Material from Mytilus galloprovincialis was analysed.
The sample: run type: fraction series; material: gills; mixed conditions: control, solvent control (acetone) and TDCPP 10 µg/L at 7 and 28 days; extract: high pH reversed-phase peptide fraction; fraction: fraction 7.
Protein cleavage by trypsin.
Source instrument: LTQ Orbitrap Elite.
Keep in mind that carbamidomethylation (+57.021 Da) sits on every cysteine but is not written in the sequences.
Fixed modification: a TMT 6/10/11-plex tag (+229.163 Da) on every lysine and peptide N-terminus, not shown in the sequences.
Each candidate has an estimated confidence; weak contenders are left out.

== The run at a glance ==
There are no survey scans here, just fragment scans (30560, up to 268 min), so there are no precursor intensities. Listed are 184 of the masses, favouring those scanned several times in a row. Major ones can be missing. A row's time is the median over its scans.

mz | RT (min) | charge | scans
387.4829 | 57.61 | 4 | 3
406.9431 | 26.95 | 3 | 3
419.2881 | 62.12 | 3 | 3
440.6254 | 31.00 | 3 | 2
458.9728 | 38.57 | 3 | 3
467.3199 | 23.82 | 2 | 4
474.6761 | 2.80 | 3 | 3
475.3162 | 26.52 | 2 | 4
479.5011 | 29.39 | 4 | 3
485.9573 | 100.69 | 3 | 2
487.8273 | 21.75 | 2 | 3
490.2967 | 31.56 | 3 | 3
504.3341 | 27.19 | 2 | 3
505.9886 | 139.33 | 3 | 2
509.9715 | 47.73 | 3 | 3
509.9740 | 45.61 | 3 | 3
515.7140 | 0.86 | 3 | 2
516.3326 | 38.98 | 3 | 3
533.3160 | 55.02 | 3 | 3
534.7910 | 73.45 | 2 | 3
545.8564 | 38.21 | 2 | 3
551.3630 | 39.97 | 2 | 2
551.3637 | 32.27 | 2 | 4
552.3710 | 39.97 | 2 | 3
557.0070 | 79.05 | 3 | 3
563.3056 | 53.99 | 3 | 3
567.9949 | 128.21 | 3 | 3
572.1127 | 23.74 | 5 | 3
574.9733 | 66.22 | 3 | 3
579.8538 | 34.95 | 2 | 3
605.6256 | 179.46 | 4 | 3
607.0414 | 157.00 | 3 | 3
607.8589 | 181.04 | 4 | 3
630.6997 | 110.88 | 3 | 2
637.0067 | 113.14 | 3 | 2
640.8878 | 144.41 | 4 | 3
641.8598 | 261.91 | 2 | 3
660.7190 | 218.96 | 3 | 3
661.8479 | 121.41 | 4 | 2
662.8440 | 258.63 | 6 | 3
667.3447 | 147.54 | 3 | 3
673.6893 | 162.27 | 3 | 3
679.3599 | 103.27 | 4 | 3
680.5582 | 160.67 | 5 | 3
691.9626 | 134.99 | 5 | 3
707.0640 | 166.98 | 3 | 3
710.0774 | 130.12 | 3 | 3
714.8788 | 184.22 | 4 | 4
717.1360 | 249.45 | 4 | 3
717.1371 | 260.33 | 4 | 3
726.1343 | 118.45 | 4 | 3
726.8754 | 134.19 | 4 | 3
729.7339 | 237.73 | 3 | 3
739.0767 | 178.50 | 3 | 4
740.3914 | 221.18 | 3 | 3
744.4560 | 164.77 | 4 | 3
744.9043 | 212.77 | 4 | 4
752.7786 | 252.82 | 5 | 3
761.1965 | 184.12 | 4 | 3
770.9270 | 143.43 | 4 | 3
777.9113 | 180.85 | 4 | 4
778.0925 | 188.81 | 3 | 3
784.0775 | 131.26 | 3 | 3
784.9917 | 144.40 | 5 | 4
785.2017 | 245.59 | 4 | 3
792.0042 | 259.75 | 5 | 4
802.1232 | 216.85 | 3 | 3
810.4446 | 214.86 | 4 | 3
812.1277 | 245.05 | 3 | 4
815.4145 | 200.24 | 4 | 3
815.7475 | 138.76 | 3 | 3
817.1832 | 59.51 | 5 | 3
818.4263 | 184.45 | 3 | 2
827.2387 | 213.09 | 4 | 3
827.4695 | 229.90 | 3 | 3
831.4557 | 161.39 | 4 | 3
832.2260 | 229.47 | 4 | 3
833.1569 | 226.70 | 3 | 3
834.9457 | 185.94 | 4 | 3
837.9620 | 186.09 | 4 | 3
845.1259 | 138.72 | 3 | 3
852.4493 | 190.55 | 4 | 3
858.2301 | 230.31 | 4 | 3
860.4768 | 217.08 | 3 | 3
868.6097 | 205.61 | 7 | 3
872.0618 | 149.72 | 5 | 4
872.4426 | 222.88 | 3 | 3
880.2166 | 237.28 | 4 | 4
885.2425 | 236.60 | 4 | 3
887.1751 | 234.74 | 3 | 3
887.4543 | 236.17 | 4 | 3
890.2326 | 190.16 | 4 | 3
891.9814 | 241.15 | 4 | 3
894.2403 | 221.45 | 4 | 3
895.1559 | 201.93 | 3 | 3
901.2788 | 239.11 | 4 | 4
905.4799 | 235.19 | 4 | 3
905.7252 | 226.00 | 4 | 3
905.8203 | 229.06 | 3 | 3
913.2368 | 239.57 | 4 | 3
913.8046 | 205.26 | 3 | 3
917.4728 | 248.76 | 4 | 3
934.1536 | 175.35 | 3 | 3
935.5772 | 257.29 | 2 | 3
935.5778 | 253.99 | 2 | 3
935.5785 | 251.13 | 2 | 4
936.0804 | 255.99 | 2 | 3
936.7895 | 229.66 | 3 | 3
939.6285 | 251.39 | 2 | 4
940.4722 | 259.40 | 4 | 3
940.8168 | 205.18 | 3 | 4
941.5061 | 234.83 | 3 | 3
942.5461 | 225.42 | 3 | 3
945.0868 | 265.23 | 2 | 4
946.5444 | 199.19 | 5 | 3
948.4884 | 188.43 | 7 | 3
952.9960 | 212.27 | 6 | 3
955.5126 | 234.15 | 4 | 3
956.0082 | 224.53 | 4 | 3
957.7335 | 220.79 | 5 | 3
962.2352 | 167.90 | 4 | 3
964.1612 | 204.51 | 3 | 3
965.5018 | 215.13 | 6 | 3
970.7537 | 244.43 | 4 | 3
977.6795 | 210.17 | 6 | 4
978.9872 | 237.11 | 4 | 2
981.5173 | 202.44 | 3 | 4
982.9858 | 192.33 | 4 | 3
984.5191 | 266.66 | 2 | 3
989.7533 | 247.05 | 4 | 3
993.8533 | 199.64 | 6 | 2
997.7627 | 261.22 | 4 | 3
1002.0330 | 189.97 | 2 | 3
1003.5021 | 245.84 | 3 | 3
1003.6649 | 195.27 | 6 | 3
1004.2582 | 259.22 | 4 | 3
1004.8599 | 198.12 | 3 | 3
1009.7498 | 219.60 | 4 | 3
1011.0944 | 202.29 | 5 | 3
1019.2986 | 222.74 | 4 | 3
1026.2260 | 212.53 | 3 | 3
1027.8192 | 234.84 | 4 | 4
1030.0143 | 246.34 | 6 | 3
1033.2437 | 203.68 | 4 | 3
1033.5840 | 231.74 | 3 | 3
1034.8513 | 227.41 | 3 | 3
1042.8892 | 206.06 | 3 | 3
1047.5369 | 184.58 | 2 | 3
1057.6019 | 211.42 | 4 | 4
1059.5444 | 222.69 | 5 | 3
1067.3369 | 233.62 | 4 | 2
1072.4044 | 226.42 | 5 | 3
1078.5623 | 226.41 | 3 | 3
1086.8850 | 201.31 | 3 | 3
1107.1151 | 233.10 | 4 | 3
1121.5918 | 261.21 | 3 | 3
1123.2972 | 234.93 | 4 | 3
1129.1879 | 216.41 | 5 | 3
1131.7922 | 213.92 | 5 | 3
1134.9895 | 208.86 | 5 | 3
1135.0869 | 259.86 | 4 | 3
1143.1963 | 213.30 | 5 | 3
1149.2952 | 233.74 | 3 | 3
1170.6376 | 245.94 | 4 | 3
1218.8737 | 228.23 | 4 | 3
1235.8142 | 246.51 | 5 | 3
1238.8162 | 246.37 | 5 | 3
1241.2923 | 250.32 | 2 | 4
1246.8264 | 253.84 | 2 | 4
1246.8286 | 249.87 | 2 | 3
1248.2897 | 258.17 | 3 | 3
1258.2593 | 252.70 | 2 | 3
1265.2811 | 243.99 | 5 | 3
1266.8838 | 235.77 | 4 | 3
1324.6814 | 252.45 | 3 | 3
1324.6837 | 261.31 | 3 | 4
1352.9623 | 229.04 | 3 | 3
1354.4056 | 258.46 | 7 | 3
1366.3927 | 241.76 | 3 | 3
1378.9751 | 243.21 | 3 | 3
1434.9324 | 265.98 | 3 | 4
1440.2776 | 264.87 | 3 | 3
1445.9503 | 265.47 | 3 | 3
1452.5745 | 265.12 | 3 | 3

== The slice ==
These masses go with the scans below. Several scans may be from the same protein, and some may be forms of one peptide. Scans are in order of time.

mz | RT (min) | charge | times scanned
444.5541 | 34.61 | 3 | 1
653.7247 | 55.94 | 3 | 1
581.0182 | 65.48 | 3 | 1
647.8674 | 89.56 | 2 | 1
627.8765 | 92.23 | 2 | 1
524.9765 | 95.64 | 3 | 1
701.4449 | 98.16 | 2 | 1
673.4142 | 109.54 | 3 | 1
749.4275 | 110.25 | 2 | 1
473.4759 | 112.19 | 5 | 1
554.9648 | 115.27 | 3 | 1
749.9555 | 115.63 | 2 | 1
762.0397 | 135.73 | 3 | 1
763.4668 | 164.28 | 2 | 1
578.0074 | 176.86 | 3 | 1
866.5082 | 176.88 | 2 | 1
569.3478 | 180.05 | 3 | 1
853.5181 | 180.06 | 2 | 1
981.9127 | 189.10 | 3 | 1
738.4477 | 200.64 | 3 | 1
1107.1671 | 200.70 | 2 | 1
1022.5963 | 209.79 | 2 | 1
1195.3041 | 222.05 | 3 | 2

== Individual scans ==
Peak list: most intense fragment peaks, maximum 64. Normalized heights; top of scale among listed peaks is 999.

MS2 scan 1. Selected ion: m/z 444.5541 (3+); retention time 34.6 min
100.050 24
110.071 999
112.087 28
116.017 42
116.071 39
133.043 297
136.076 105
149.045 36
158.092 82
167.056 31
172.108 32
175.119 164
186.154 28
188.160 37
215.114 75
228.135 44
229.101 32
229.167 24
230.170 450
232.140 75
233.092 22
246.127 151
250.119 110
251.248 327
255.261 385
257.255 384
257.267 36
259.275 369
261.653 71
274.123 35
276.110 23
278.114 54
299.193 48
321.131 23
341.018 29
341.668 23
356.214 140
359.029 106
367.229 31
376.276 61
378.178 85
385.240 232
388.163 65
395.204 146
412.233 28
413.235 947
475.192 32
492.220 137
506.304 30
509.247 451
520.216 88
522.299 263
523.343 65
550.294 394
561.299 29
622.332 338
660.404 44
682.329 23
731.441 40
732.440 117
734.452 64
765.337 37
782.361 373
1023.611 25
Call: S(-18.01)GGHCINYGR
Estimated confidence: 90%
Close rivals: nothing close
From: Uncharacterized protein (MGAL_10B015669, A0A8B6G2P8)
Annotation:
175.119: y1
232.140: y2
395.204: y3
509.247: y4
622.332: y5
782.361: y6
299.193: b1
356.214: b2
413.235: b3
550.294: b4
158.092: y1-NH3
215.114: y2-NH3
378.178: y3-NH3
492.220: y4-NH3
765.337: y6-NH3
385.240: a3
522.299: a4
228.135: int(IN)
246.127: int(CI-CO)
250.119: int(NY-CO)
274.123: int(CI)
278.114: int(NY)
388.163: int(CIN)
110.071: imm(H)
112.087: imm(R-NH3)
133.043: imm(C(cam))
136.076: imm(Y)
230.170: whole tag

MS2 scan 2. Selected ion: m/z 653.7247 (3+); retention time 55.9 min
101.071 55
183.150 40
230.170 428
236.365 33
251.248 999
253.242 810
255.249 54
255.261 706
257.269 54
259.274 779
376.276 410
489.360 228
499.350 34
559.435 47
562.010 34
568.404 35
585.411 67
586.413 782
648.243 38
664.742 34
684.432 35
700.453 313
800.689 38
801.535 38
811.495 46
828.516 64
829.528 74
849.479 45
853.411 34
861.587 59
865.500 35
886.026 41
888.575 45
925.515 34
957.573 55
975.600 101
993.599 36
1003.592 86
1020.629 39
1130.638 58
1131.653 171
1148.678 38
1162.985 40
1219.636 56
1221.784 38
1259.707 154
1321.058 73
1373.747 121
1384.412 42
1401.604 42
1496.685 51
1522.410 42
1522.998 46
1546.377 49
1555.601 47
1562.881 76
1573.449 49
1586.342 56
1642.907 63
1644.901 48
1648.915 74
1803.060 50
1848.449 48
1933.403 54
Call: KNQSSQQNPLK
Estimated confidence: 99%
Close rivals: nothing close
From: Uncharacterized protein (MGAL_10B080878, A0A8B6C591)
Annotation:
376.276: y1
489.360: y2
586.413: y3
700.453: y4
828.516: y5
1130.638: y8
829.528: b3
1003.592: b5
1131.653: b6
1259.707: b7
1373.747: b8
568.404: y3-H2O
811.495: y5-NH3
559.435: a1
801.535: a3
975.600: a5
101.071: imm(Q)
230.170: whole tag

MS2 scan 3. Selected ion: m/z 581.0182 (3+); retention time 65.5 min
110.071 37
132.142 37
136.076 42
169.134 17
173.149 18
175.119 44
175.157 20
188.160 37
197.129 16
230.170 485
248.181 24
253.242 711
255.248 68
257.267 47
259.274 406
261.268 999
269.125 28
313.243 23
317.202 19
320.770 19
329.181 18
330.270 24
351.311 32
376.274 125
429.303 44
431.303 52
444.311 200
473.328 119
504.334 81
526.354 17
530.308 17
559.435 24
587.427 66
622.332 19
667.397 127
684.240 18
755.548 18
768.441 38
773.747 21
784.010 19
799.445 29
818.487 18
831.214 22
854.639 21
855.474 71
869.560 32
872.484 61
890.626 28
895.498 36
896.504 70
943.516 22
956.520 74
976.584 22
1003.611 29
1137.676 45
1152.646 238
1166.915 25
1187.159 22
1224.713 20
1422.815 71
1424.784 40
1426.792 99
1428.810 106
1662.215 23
Call: NKPAPGNMPK
Estimated confidence: 90%
Close rivals: nothing close
From: Dehydrogenase/reductase SDR family member 1 (MGAL_10B080581, A0A8B6BVJ9)
Annotation:
376.274: y1
473.328: y2
872.484: y6
943.516: y7
869.560: b4
1137.676: b7
230.170: whole tag

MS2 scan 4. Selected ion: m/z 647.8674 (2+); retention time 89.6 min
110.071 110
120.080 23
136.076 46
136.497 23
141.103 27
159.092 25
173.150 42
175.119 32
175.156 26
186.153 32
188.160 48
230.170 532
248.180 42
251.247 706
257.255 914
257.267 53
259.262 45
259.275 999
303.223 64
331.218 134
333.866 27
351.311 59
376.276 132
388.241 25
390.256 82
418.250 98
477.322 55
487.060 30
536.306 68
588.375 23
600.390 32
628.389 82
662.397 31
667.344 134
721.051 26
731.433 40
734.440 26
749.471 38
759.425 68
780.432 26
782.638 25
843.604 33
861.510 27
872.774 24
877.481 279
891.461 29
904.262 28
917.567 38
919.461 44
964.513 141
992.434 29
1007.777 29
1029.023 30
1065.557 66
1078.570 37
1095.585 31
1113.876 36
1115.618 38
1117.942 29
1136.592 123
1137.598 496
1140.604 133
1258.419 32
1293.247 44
Call: TSPLMCK
Estimated confidence: 99%
Close rivals: nothing close
From: Ubiquitin carboxyl-terminal hydrolase (MGAL_10B046550, A0A8B6DHW2)
Annotation:
376.276: y1
536.306: y2
667.344: y3
780.432: y4
877.481: y5
964.513: y6
331.218: b1
418.250: b2
628.389: b4
759.425: b5
919.461: b6
303.223: a1
390.256: a2
600.390: a4
731.433: a5
891.461: a6
230.170: whole tag

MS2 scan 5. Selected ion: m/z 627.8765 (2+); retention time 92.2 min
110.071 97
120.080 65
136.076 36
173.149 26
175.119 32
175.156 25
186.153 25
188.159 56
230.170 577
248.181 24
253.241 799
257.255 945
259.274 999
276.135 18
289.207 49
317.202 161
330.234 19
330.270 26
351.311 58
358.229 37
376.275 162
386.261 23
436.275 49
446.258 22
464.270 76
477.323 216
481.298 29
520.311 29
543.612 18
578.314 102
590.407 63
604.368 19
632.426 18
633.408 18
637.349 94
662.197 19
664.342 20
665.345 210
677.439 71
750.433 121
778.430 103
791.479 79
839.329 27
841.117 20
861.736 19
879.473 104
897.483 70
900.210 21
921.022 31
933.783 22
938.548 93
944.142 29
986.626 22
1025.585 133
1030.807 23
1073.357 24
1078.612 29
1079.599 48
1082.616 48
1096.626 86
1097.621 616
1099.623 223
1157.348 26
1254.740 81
Call: SFNSITK
Estimated confidence: 99%
Close rivals: nothing close
From: AB hydrolase-1 domain-containing protein (MGAL_10B034097, A0A8B6CGV0)
Annotation:
376.275: y1
477.323: y2
590.407: y3
677.439: y4
791.479: y5
938.548: y6
317.202: b1
464.270: b2
578.314: b3
665.345: b4
778.430: b5
879.473: b6
446.258: b2-H2O
289.207: a1
436.275: a2
637.349: a4
750.433: a5
1254.740: precursor
120.080: imm(F)
230.170: whole tag

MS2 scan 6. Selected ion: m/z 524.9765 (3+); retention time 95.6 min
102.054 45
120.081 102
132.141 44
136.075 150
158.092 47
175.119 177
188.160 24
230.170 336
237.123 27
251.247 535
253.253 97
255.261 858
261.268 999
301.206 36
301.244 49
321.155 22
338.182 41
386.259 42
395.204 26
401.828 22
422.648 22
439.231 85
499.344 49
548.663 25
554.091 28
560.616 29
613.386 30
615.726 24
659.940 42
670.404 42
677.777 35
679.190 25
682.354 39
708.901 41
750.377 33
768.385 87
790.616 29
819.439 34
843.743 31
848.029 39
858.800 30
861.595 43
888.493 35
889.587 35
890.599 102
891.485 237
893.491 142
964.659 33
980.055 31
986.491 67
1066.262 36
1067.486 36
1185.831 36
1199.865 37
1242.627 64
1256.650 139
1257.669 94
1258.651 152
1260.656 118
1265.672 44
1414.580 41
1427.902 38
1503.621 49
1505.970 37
Call: KAFSIETYR
Estimated confidence: 90%
Close rivals: nothing close
From: Uncharacterized protein (MGAL_10B024051, A0A8B6H8Q8)
Annotation:
175.119: y1
338.182: y2
439.231: y3
768.385: y6
986.491: y8
158.092: y1-NH3
321.155: y2-NH3
750.377: y6-H2O
102.054: imm(E)
120.081: imm(F)
136.075: imm(Y)
230.170: whole tag

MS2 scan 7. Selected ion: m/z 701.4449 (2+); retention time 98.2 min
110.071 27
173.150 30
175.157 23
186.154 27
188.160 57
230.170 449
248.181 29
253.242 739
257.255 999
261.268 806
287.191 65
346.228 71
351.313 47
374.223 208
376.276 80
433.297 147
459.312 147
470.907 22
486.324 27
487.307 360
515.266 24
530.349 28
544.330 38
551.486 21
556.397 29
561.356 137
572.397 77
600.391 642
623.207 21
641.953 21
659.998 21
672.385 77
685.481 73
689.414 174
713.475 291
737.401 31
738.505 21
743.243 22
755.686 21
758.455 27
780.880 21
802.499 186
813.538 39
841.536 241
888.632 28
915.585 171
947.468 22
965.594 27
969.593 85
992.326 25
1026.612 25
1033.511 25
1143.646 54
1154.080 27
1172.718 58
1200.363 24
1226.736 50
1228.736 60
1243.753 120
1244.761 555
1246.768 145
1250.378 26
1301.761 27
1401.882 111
Call: GSILIQQGK
Estimated confidence: 99%
Close rivals: nothing close
From: Mitochondrial import receptor subunit TOM70 (MGAL_10B059104, A0A8B6EBS0)
Annotation:
376.276: y1
433.297: y2
561.356: y3
689.414: y4
802.499: y5
915.585: y6
287.191: b1
374.223: b2
487.307: b3
600.391: b4
713.475: b5
841.536: b6
969.593: b7
1026.612: b8
544.330: y3-NH3
672.385: y4-NH3
346.228: a2
459.312: a3
572.397: a4
685.481: a5
813.538: a6
1401.882: precursor
230.170: whole tag

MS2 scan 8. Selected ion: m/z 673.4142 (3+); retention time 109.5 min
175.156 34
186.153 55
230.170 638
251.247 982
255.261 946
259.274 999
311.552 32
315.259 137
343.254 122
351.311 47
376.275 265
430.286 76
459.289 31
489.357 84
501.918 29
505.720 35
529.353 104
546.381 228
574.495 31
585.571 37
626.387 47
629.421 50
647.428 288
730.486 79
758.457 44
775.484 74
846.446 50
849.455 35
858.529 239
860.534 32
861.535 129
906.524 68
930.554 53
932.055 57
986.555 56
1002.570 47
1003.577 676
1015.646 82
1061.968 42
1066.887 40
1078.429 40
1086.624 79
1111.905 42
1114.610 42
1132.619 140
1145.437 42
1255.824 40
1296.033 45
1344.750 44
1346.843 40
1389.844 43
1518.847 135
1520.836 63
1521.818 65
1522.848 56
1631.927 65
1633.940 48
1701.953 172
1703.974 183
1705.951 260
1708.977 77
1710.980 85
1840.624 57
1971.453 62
Call: ISVKEPMQTGIK
Estimated confidence: 99%
Close rivals: nothing close
From: ATP synthase subunit alpha (MGAL_10B056553, A0A8B6CRC1)
Annotation:
376.275: y1
489.357: y2
546.381: y3
647.428: y4
775.484: y5
906.524: y6
1003.577: y7
1132.619: y8
343.254: b1
430.286: b2
529.353: b3
1015.646: b5
629.421: y4-H2O
758.457: y5-NH3
986.555: y7-NH3
1114.610: y8-H2O
315.259: a1
230.170: whole tag

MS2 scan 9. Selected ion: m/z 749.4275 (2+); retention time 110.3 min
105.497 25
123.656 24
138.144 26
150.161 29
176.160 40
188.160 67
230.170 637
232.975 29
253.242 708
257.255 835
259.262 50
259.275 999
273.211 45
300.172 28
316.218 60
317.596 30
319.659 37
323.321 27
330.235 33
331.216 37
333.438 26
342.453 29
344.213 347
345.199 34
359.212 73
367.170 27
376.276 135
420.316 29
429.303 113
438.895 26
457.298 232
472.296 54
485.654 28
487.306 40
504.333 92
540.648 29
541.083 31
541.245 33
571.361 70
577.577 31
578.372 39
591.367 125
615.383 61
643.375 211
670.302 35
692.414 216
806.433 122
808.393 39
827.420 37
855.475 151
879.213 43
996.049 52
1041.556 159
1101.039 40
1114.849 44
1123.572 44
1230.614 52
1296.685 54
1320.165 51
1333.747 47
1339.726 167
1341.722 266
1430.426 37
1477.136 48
Call: NIWYTSQK
Estimated confidence: 99%
Close rivals: nothing close
From: alpha-L-fucosidase (MGAL_10B013050, A0A8B6C168)
Annotation:
376.276: y1
504.333: y2
591.367: y3
692.414: y4
855.475: y5
1041.556: y6
344.213: b1
457.298: b2
643.375: b3
806.433: b4
487.306: y2-NH3
316.218: a1
429.303: a2
615.383: a3
230.170: whole tag

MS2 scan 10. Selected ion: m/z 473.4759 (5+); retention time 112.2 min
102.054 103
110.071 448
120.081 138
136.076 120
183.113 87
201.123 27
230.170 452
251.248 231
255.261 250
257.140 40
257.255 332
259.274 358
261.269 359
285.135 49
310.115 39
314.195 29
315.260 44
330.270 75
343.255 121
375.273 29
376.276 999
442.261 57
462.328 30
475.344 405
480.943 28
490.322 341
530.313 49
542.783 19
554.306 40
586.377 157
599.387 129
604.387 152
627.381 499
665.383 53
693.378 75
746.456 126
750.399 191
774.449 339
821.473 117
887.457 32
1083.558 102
Call: LFHFHGDKYGVEVK
Estimated confidence: 99%
Close rivals: nothing close
From: Actin-modulator (MGAL_10B052904, A0A8B6HHG6)
Annotation:
376.276: y1
475.344: y2
604.387: y3
343.255: b1
490.322: b2
627.381: b3
314.195: b3^2
774.449: b4
1083.558: b7
480.943: b8^3
554.306: b10^3
586.377: y3-H2O
315.260: a1
462.328: a2
599.387: a3
746.456: a4
257.140: int(FH-CO)
285.135: int(FH)
310.115: int(HGD)
530.313: int(GDK)
693.378: int(GDKY)
102.054: imm(E)
110.071: imm(H)
120.081: imm(F)
136.076: imm(Y)
230.170: whole tag

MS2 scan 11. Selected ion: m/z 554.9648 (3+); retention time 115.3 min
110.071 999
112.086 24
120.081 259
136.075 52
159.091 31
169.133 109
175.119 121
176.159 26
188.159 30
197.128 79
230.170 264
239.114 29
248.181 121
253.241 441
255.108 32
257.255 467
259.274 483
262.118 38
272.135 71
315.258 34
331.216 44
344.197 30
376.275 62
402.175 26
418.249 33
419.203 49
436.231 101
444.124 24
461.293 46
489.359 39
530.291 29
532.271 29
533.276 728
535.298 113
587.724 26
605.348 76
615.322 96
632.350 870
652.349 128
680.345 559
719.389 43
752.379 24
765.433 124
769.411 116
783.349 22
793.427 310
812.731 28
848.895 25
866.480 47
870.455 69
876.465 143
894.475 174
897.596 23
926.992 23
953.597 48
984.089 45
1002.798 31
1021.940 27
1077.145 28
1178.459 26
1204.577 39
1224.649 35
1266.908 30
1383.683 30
Call: TSDFLTHPVFNR
Estimated confidence: 99%
Close rivals: nothing close
From: Glycine cleavage system P protein (MGAL_10B068987, A0A8B6EPE6)
Annotation:
175.119: y1
436.231: y3
535.298: y4
632.350: y5
769.411: y6
870.455: y7
331.216: b1
418.249: b2
533.276: b3
680.345: b4
793.427: b5
894.475: b6
272.135: y2-NH3
419.203: y3-NH3
615.322: y5-NH3
752.379: y6-NH3
876.465: b6-H2O
652.349: a4
765.433: a5
866.480: a6
169.133: int(PV-CO)
197.128: int(PV)
239.114: int(TH)
262.118: int(FN)
344.197: int(PVF)
110.071: imm(H)
112.086: imm(R-NH3)
120.081: imm(F)
230.170: whole tag

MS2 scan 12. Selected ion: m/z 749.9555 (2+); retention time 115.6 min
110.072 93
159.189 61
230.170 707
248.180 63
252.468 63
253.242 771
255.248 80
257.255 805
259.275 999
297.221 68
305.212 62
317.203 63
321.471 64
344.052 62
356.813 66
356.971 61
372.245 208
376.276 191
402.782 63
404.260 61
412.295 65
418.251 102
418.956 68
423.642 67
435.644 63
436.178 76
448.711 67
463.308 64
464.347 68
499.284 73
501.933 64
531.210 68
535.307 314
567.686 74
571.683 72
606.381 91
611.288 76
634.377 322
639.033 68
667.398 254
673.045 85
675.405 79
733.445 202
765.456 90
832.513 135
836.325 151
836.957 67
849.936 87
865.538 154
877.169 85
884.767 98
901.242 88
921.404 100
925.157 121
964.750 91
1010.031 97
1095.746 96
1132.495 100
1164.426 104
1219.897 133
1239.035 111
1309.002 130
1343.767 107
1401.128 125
Call: AAYVVVYQK
Estimated confidence: 98%
Close rivals: nothing close
From: Ubiquitin carboxyl-terminal hydrolase (MGAL_10B046550, A0A8B6DHW2)
Annotation:
376.276: y1
667.398: y3
865.538: y5
372.245: b2
535.307: b3
634.377: b4
733.445: b5
832.513: b6
606.381: a4
230.170: whole tag

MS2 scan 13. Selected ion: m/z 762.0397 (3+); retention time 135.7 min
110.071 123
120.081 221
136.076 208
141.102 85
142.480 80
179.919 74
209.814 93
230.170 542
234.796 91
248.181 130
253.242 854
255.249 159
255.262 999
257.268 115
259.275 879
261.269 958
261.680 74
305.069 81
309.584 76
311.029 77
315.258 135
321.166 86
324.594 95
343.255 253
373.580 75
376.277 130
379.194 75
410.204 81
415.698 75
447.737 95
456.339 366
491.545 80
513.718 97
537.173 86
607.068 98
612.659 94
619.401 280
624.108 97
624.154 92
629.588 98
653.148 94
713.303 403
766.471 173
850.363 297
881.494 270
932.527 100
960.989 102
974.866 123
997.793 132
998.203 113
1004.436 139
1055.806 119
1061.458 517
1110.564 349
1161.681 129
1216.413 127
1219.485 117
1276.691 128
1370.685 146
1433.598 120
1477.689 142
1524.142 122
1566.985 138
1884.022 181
Call: LIYFDNDIGGPHYQCSR
Estimated confidence: 99%
Close rivals: nothing close
From: Acylamino-acid-releasing enzyme (MGAL_10B084069, A0A8B6HG56)
Annotation:
713.303: y5
850.363: y6
1004.436: y8
1061.458: y9
343.255: b1
456.339: b2
619.401: b3
766.471: b4
881.494: b5
1110.564: b7
315.258: a1
110.071: imm(H)
120.081: imm(F)
136.076: imm(Y)
230.170: whole tag

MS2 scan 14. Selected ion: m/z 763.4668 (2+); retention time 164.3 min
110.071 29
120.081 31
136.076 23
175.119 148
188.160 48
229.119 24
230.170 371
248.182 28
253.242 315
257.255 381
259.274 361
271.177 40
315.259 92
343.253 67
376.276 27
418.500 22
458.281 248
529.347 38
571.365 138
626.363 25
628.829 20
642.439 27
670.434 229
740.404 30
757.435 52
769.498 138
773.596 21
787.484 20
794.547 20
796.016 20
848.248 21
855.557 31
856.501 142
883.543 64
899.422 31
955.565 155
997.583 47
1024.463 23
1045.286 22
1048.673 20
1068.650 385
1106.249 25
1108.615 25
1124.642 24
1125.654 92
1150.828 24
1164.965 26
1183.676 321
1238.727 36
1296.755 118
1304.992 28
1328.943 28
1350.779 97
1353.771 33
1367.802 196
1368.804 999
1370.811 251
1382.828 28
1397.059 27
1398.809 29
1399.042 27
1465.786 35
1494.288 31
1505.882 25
Call: IDIVVNNAGILR
Estimated confidence: 99%
Close rivals: nothing close
From: Peroxisomal multifunctional enzyme type 2 (MGAL_10B024221, A0A8B6HP91)
Annotation:
175.119: y1
529.347: y5
757.435: y7
856.501: y8
955.565: y9
1068.650: y10
1183.676: y11
343.253: b1
458.281: b2
571.365: b3
670.434: b4
769.498: b5
883.543: b6
997.583: b7
1125.654: b9
1238.727: b10
271.177: y2-NH3
626.363: y6-NH3
740.404: y7-NH3
1108.615: b9-NH3
315.259: a1
642.439: a4
230.170: whole tag

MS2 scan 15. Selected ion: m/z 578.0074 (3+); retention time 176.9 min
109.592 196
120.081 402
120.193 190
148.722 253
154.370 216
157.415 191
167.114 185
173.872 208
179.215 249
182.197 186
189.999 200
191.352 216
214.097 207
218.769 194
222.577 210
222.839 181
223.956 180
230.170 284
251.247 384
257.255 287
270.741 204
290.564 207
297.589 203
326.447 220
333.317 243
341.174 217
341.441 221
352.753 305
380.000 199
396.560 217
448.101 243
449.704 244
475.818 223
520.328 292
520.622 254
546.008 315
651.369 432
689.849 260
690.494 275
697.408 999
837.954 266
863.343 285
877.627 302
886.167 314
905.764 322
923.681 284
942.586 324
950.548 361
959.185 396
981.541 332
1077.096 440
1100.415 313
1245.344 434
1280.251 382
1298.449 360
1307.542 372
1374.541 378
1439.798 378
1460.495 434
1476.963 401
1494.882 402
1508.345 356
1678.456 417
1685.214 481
Call: APIGELASIMGSK
Estimated confidence: 90%
Close rivals: nothing close
From: Uncharacterized protein (MGAL_10B080878, A0A8B6C591)
Annotation:
520.328: y3
651.369: y4
697.408: b5
950.548: b8-H2O
230.170: whole tag

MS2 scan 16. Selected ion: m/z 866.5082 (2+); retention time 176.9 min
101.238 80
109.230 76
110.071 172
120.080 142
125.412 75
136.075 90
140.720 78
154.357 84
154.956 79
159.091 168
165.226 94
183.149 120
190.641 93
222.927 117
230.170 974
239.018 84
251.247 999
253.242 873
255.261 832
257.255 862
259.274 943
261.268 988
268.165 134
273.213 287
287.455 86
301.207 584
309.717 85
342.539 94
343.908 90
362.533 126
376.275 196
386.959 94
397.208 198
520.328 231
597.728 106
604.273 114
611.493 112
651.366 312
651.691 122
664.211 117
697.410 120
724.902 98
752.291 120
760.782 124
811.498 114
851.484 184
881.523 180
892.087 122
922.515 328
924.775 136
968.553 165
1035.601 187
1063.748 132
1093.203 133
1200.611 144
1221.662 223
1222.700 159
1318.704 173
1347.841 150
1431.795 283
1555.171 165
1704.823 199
The same neutral mass as scan 15, at another charge and at about the same time. Recurring here: that scan's b5, y3 and y4.
Call: APIGELASIMGSK
Estimated confidence: 99%
Close rivals: nothing close
From: Uncharacterized protein (MGAL_10B080878, A0A8B6C591)
Annotation:
376.275: y1
520.328: y3
651.366: y4
851.484: y6
922.515: y7
1035.601: y8
1221.662: y10
1431.795: y12
301.207: b1
697.410: b5
881.523: b7
968.553: b8
273.213: a1
268.165: int(PIG)
397.208: int(PIGE)
230.170: whole tag

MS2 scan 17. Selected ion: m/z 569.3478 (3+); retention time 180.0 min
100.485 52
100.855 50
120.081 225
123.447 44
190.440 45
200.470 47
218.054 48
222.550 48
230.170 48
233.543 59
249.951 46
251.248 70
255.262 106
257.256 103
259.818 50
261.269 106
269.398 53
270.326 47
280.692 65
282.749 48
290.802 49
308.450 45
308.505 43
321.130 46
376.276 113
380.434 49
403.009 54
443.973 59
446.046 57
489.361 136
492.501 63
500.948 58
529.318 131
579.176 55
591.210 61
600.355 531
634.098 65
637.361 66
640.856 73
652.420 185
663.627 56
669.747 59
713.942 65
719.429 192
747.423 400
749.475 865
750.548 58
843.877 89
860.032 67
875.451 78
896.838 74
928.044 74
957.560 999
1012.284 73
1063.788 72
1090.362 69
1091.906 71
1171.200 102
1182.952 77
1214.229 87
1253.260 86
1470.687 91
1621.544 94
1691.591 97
Call: EVAAFPLPYLK
Estimated confidence: 99%
Close rivals: nothing close
From: Glycine cleavage system P protein (MGAL_10B068987, A0A8B6EPE6)
Annotation:
376.276: y1
489.361: y2
652.420: y3
749.475: y4
529.318: b3
600.355: b4
747.423: b5
957.560: b7
719.429: a5
120.081: imm(F)
230.170: whole tag

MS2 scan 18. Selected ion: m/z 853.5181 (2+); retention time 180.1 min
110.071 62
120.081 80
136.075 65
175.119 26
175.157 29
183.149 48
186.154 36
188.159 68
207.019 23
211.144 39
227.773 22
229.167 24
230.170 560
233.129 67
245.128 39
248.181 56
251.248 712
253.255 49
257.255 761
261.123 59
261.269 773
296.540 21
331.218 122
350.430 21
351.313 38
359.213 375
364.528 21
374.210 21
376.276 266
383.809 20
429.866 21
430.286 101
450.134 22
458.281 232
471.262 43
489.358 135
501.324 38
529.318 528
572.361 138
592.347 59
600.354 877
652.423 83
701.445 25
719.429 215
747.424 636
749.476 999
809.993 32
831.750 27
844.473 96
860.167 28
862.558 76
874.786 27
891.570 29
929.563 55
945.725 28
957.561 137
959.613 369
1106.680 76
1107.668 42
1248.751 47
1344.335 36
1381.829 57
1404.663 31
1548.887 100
Same neutral mass as scan 17, in a different charge state and at about the same time. Recurring here: scan 17's b3, b4, b5, b7, y1, y2, y3 and y4.
Call: EVAAFPLPYLK
Estimated confidence: 99%
Close rivals: nothing close
From: Glycine cleavage system P protein (MGAL_10B068987, A0A8B6EPE6)
Annotation:
376.276: y1
489.358: y2
652.423: y3
749.476: y4
862.558: y5
959.613: y6
1106.680: y7
1248.751: y9
359.213: b1
458.281: b2
529.318: b3
600.354: b4
747.424: b5
844.473: b6
957.561: b7
331.218: a1
430.286: a2
501.324: a3
572.361: a4
719.429: a5
929.563: a7
183.149: int(PL-CO)
211.144: int(PL)
233.129: int(PY-CO)
245.128: int(FP)
261.123: int(PY)
374.210: int(LPY)
471.262: int(PLPY)
120.081: imm(F)
136.075: imm(Y)
230.170: whole tag

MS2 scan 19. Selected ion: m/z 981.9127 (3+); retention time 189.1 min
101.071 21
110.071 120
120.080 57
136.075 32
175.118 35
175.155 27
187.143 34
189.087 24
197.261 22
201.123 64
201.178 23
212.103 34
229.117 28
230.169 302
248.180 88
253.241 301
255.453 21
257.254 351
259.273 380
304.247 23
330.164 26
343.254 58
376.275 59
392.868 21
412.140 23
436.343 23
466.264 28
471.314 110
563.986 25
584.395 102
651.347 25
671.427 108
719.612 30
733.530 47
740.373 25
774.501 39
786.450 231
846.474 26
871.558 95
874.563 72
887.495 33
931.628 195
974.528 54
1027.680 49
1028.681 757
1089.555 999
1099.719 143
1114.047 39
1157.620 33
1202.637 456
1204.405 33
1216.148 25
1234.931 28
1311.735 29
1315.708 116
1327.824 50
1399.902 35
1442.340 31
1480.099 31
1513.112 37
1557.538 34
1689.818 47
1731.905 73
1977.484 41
Call: LQLSDTSDIISTLDLAPPTKK
Estimated confidence: 99%
Close rivals: nothing close
From: Cohesin complex subunit SCC1 (MGAL_10B055181, A0A8B6F6A6)
Annotation:
376.275: y1
733.530: y2
931.628: y4
1028.681: y5
1099.719: y6
1327.824: y8
343.254: b1
471.314: b2
584.395: b3
671.427: b4
786.450: b5
887.495: b6
974.528: b7
1089.555: b8
1202.637: b9
1315.708: b10
1731.905: b14
189.087: int(TS)
201.123: int(LS)
229.117: int(DI)
330.164: int(TLD)
101.071: imm(Q)
230.169: whole tag

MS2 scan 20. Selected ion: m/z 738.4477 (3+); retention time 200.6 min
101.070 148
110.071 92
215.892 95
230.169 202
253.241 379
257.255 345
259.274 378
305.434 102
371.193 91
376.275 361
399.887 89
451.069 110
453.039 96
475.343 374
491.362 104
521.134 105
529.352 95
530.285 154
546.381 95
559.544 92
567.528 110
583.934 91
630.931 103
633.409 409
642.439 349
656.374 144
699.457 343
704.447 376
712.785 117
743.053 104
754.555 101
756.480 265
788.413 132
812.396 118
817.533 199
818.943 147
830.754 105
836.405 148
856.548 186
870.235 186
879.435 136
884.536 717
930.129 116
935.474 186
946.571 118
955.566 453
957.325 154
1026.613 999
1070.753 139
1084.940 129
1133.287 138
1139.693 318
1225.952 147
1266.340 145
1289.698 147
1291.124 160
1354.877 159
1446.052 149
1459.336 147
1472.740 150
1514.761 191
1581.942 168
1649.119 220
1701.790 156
Call: LVSLGGQAAIQELASAVK
Estimated confidence: 99%
Close rivals: nothing close
From: Leucine zipper transcription factor-like protein 1 (MGAL_10B078269, A0A8B6EUH6)
Annotation:
376.275: y1
475.343: y2
546.381: y3
633.409: y4
704.447: y5
817.533: y6
946.571: y7
529.352: b3
642.439: b4
699.457: b5
756.480: b6
884.536: b7
955.566: b8
1026.613: b9
1139.693: b10
371.193: int(IQE)
101.070: imm(Q)
230.169: whole tag

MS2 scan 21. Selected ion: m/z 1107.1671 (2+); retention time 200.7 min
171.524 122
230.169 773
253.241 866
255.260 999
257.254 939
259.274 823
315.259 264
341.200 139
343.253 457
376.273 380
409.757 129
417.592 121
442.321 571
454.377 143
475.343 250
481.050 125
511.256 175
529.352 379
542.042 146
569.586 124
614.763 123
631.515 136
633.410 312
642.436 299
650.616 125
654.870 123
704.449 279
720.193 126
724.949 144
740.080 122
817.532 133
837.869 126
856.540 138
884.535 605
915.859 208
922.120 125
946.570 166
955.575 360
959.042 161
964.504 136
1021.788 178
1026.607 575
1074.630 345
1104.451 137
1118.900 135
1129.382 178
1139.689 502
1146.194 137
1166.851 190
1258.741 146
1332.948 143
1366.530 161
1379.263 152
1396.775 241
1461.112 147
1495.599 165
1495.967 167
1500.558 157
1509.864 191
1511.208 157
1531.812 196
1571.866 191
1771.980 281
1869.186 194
The same neutral mass as scan 20, at another charge and at about the same time. The peaks in common include scan 20's b9, b10, y1, y2, y4, y5, y6 and y7.
Call: LVSLGGQAAIQELASAVK
Estimated confidence: 99%
Close rivals: nothing close
From: Leucine zipper transcription factor-like protein 1 (MGAL_10B078269, A0A8B6EUH6)
Annotation:
376.273: y1
475.343: y2
633.410: y4
704.449: y5
817.532: y6
946.570: y7
1074.630: y8
1258.741: y10
1571.866: y14
1771.980: y16
343.253: b1
442.321: b2
529.352: b3
642.436: b4
884.535: b7
955.575: b8
1026.607: b9
1139.689: b10
1396.775: b12
1509.864: b13
315.259: a1
856.540: a7
230.169: whole tag

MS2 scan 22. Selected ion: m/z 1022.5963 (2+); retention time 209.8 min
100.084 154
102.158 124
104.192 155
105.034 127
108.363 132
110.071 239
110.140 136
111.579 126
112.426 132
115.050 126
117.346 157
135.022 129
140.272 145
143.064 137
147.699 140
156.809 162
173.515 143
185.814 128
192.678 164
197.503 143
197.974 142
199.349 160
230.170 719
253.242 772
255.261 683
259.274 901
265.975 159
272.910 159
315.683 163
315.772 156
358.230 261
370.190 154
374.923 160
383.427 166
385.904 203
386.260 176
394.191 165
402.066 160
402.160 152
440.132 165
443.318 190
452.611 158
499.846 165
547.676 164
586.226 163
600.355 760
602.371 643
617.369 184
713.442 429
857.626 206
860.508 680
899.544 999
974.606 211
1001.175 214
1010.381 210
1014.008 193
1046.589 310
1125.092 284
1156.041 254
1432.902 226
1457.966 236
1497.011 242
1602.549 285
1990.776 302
Call: QLEIFWVPLSPEK
Estimated confidence: 98%
Close rivals: nothing close
From: Ubiquitin carboxyl-terminal hydrolase (MGAL_10B046550, A0A8B6DHW2)
Annotation:
602.371: y3
899.544: y6
358.230: b1
600.355: b3
713.442: b4
860.508: b5
1046.589: b6
443.318: a2
230.170: whole tag

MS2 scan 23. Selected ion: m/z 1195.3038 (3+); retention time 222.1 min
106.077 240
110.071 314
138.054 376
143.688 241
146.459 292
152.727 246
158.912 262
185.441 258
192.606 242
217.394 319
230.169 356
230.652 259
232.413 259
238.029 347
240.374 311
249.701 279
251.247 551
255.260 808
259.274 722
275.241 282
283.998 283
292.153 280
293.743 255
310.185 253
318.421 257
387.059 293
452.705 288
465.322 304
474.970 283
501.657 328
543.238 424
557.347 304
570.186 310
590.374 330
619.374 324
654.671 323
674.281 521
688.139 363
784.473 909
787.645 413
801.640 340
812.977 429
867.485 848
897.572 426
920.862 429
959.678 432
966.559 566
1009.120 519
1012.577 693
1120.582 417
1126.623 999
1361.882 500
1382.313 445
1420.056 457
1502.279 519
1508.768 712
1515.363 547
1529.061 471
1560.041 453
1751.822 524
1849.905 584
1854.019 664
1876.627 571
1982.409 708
Call: VLDNILDNHSLGQAVWAPSDSGVVFTGWK
Estimated confidence: 90%
Close rivals: nothing close
From: Acylamino-acid-releasing enzyme (MGAL_10B084069, A0A8B6HG56)
Annotation:
619.374: y3
310.185: y3^2
867.485: y5
966.559: y6
1508.768: y12
557.347: b3
784.473: b5
897.572: b6
1012.577: b7
1126.623: b8
543.238: int(PSDSGV)
110.071: imm(H)
230.169: whole tag

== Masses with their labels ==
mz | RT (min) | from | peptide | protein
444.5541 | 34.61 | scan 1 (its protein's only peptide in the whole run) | S(-18.01)GGHCINYGR | Uncharacterized protein (A0A8B6G2P8) (rests on one peptide)
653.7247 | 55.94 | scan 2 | KNQSSQQNPLK | Uncharacterized protein (A0A8B6C591)
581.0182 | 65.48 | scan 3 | NKPAPGNMPK | Dehydrogenase/reductase SDR family member 1 (A0A8B6BVJ9)
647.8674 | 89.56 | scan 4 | TSPLMCK | Ubiquitin carboxyl-terminal hydrolase (A0A8B6DHW2)
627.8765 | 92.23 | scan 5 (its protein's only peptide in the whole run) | SFNSITK | AB hydrolase-1 domain-containing protein (A0A8B6CGV0) (rests on one peptide)
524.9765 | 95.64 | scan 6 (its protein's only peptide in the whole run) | KAFSIETYR | Uncharacterized protein (A0A8B6H8Q8) (rests on one peptide)
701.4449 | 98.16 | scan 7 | GSILIQQGK | Mitochondrial import receptor subunit TOM70 (A0A8B6EBS0)
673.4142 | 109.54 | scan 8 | ISVKEPMQTGIK | ATP synthase subunit alpha (A0A8B6CRC1)
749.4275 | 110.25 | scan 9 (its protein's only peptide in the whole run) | NIWYTSQK | alpha-L-fucosidase (A0A8B6C168) (rests on one peptide)
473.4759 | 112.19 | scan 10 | LFHFHGDKYGVEVK | Actin-modulator (A0A8B6HHG6)
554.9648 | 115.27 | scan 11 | TSDFLTHPVFNR | Glycine cleavage system P protein (A0A8B6EPE6)
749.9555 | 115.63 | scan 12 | AAYVVVYQK | Ubiquitin carboxyl-terminal hydrolase (A0A8B6DHW2)
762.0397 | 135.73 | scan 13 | LIYFDNDIGGPHYQCSR | Acylamino-acid-releasing enzyme (A0A8B6HG56)
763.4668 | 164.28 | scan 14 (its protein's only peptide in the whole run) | IDIVVNNAGILR | Peroxisomal multifunctional enzyme type 2 (A0A8B6HP91) (rests on one peptide)
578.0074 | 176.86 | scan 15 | APIGELASIMGSK | Uncharacterized protein (A0A8B6C591)
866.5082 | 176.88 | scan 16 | APIGELASIMGSK | Uncharacterized protein (A0A8B6C591)
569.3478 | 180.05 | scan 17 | EVAAFPLPYLK | Glycine cleavage system P protein (A0A8B6EPE6)
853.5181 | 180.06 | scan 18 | EVAAFPLPYLK | Glycine cleavage system P protein (A0A8B6EPE6)
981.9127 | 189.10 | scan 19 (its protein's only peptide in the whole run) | LQLSDTSDIISTLDLAPPTKK | Cohesin complex subunit SCC1 (A0A8B6F6A6) (rests on one peptide)
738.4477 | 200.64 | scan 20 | LVSLGGQAAIQELASAVK | Leucine zipper transcription factor-like protein 1 (A0A8B6EUH6)
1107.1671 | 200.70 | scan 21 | LVSLGGQAAIQELASAVK | Leucine zipper transcription factor-like protein 1 (A0A8B6EUH6)
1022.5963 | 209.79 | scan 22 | QLEIFWVPLSPEK | Ubiquitin carboxyl-terminal hydrolase (A0A8B6DHW2)
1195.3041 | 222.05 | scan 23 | VLDNILDNHSLGQAVWAPSDSGVVFTGWK | Acylamino-acid-releasing enzyme (A0A8B6HG56)

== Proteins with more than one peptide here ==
- Scans 2, 15 and 16: 2 peptides of Uncharacterized protein (MGAL_10B080878, A0A8B6C591). These scans cover residues 92-102 and 488-500 of its 678 residues.
- Scans 4, 12 and 22: 3 peptides of Ubiquitin carboxyl-terminal hydrolase (MGAL_10B046550, A0A8B6DHW2). These scans cover residues 294-306, 505-511 and 717-725 of its 749 residues.
- Scans 11, 17 and 18: 2 peptides of Glycine cleavage system P protein (MGAL_10B068987, A0A8B6EPE6). These scans cover residues 127-138 and 580-590 of its 637 residues.
- Scans 13 and 23: 2 peptides of Acylamino-acid-releasing enzyme (MGAL_10B084069, A0A8B6HG56). These scans cover residues 217-245 and 295-311 of its 708 residues.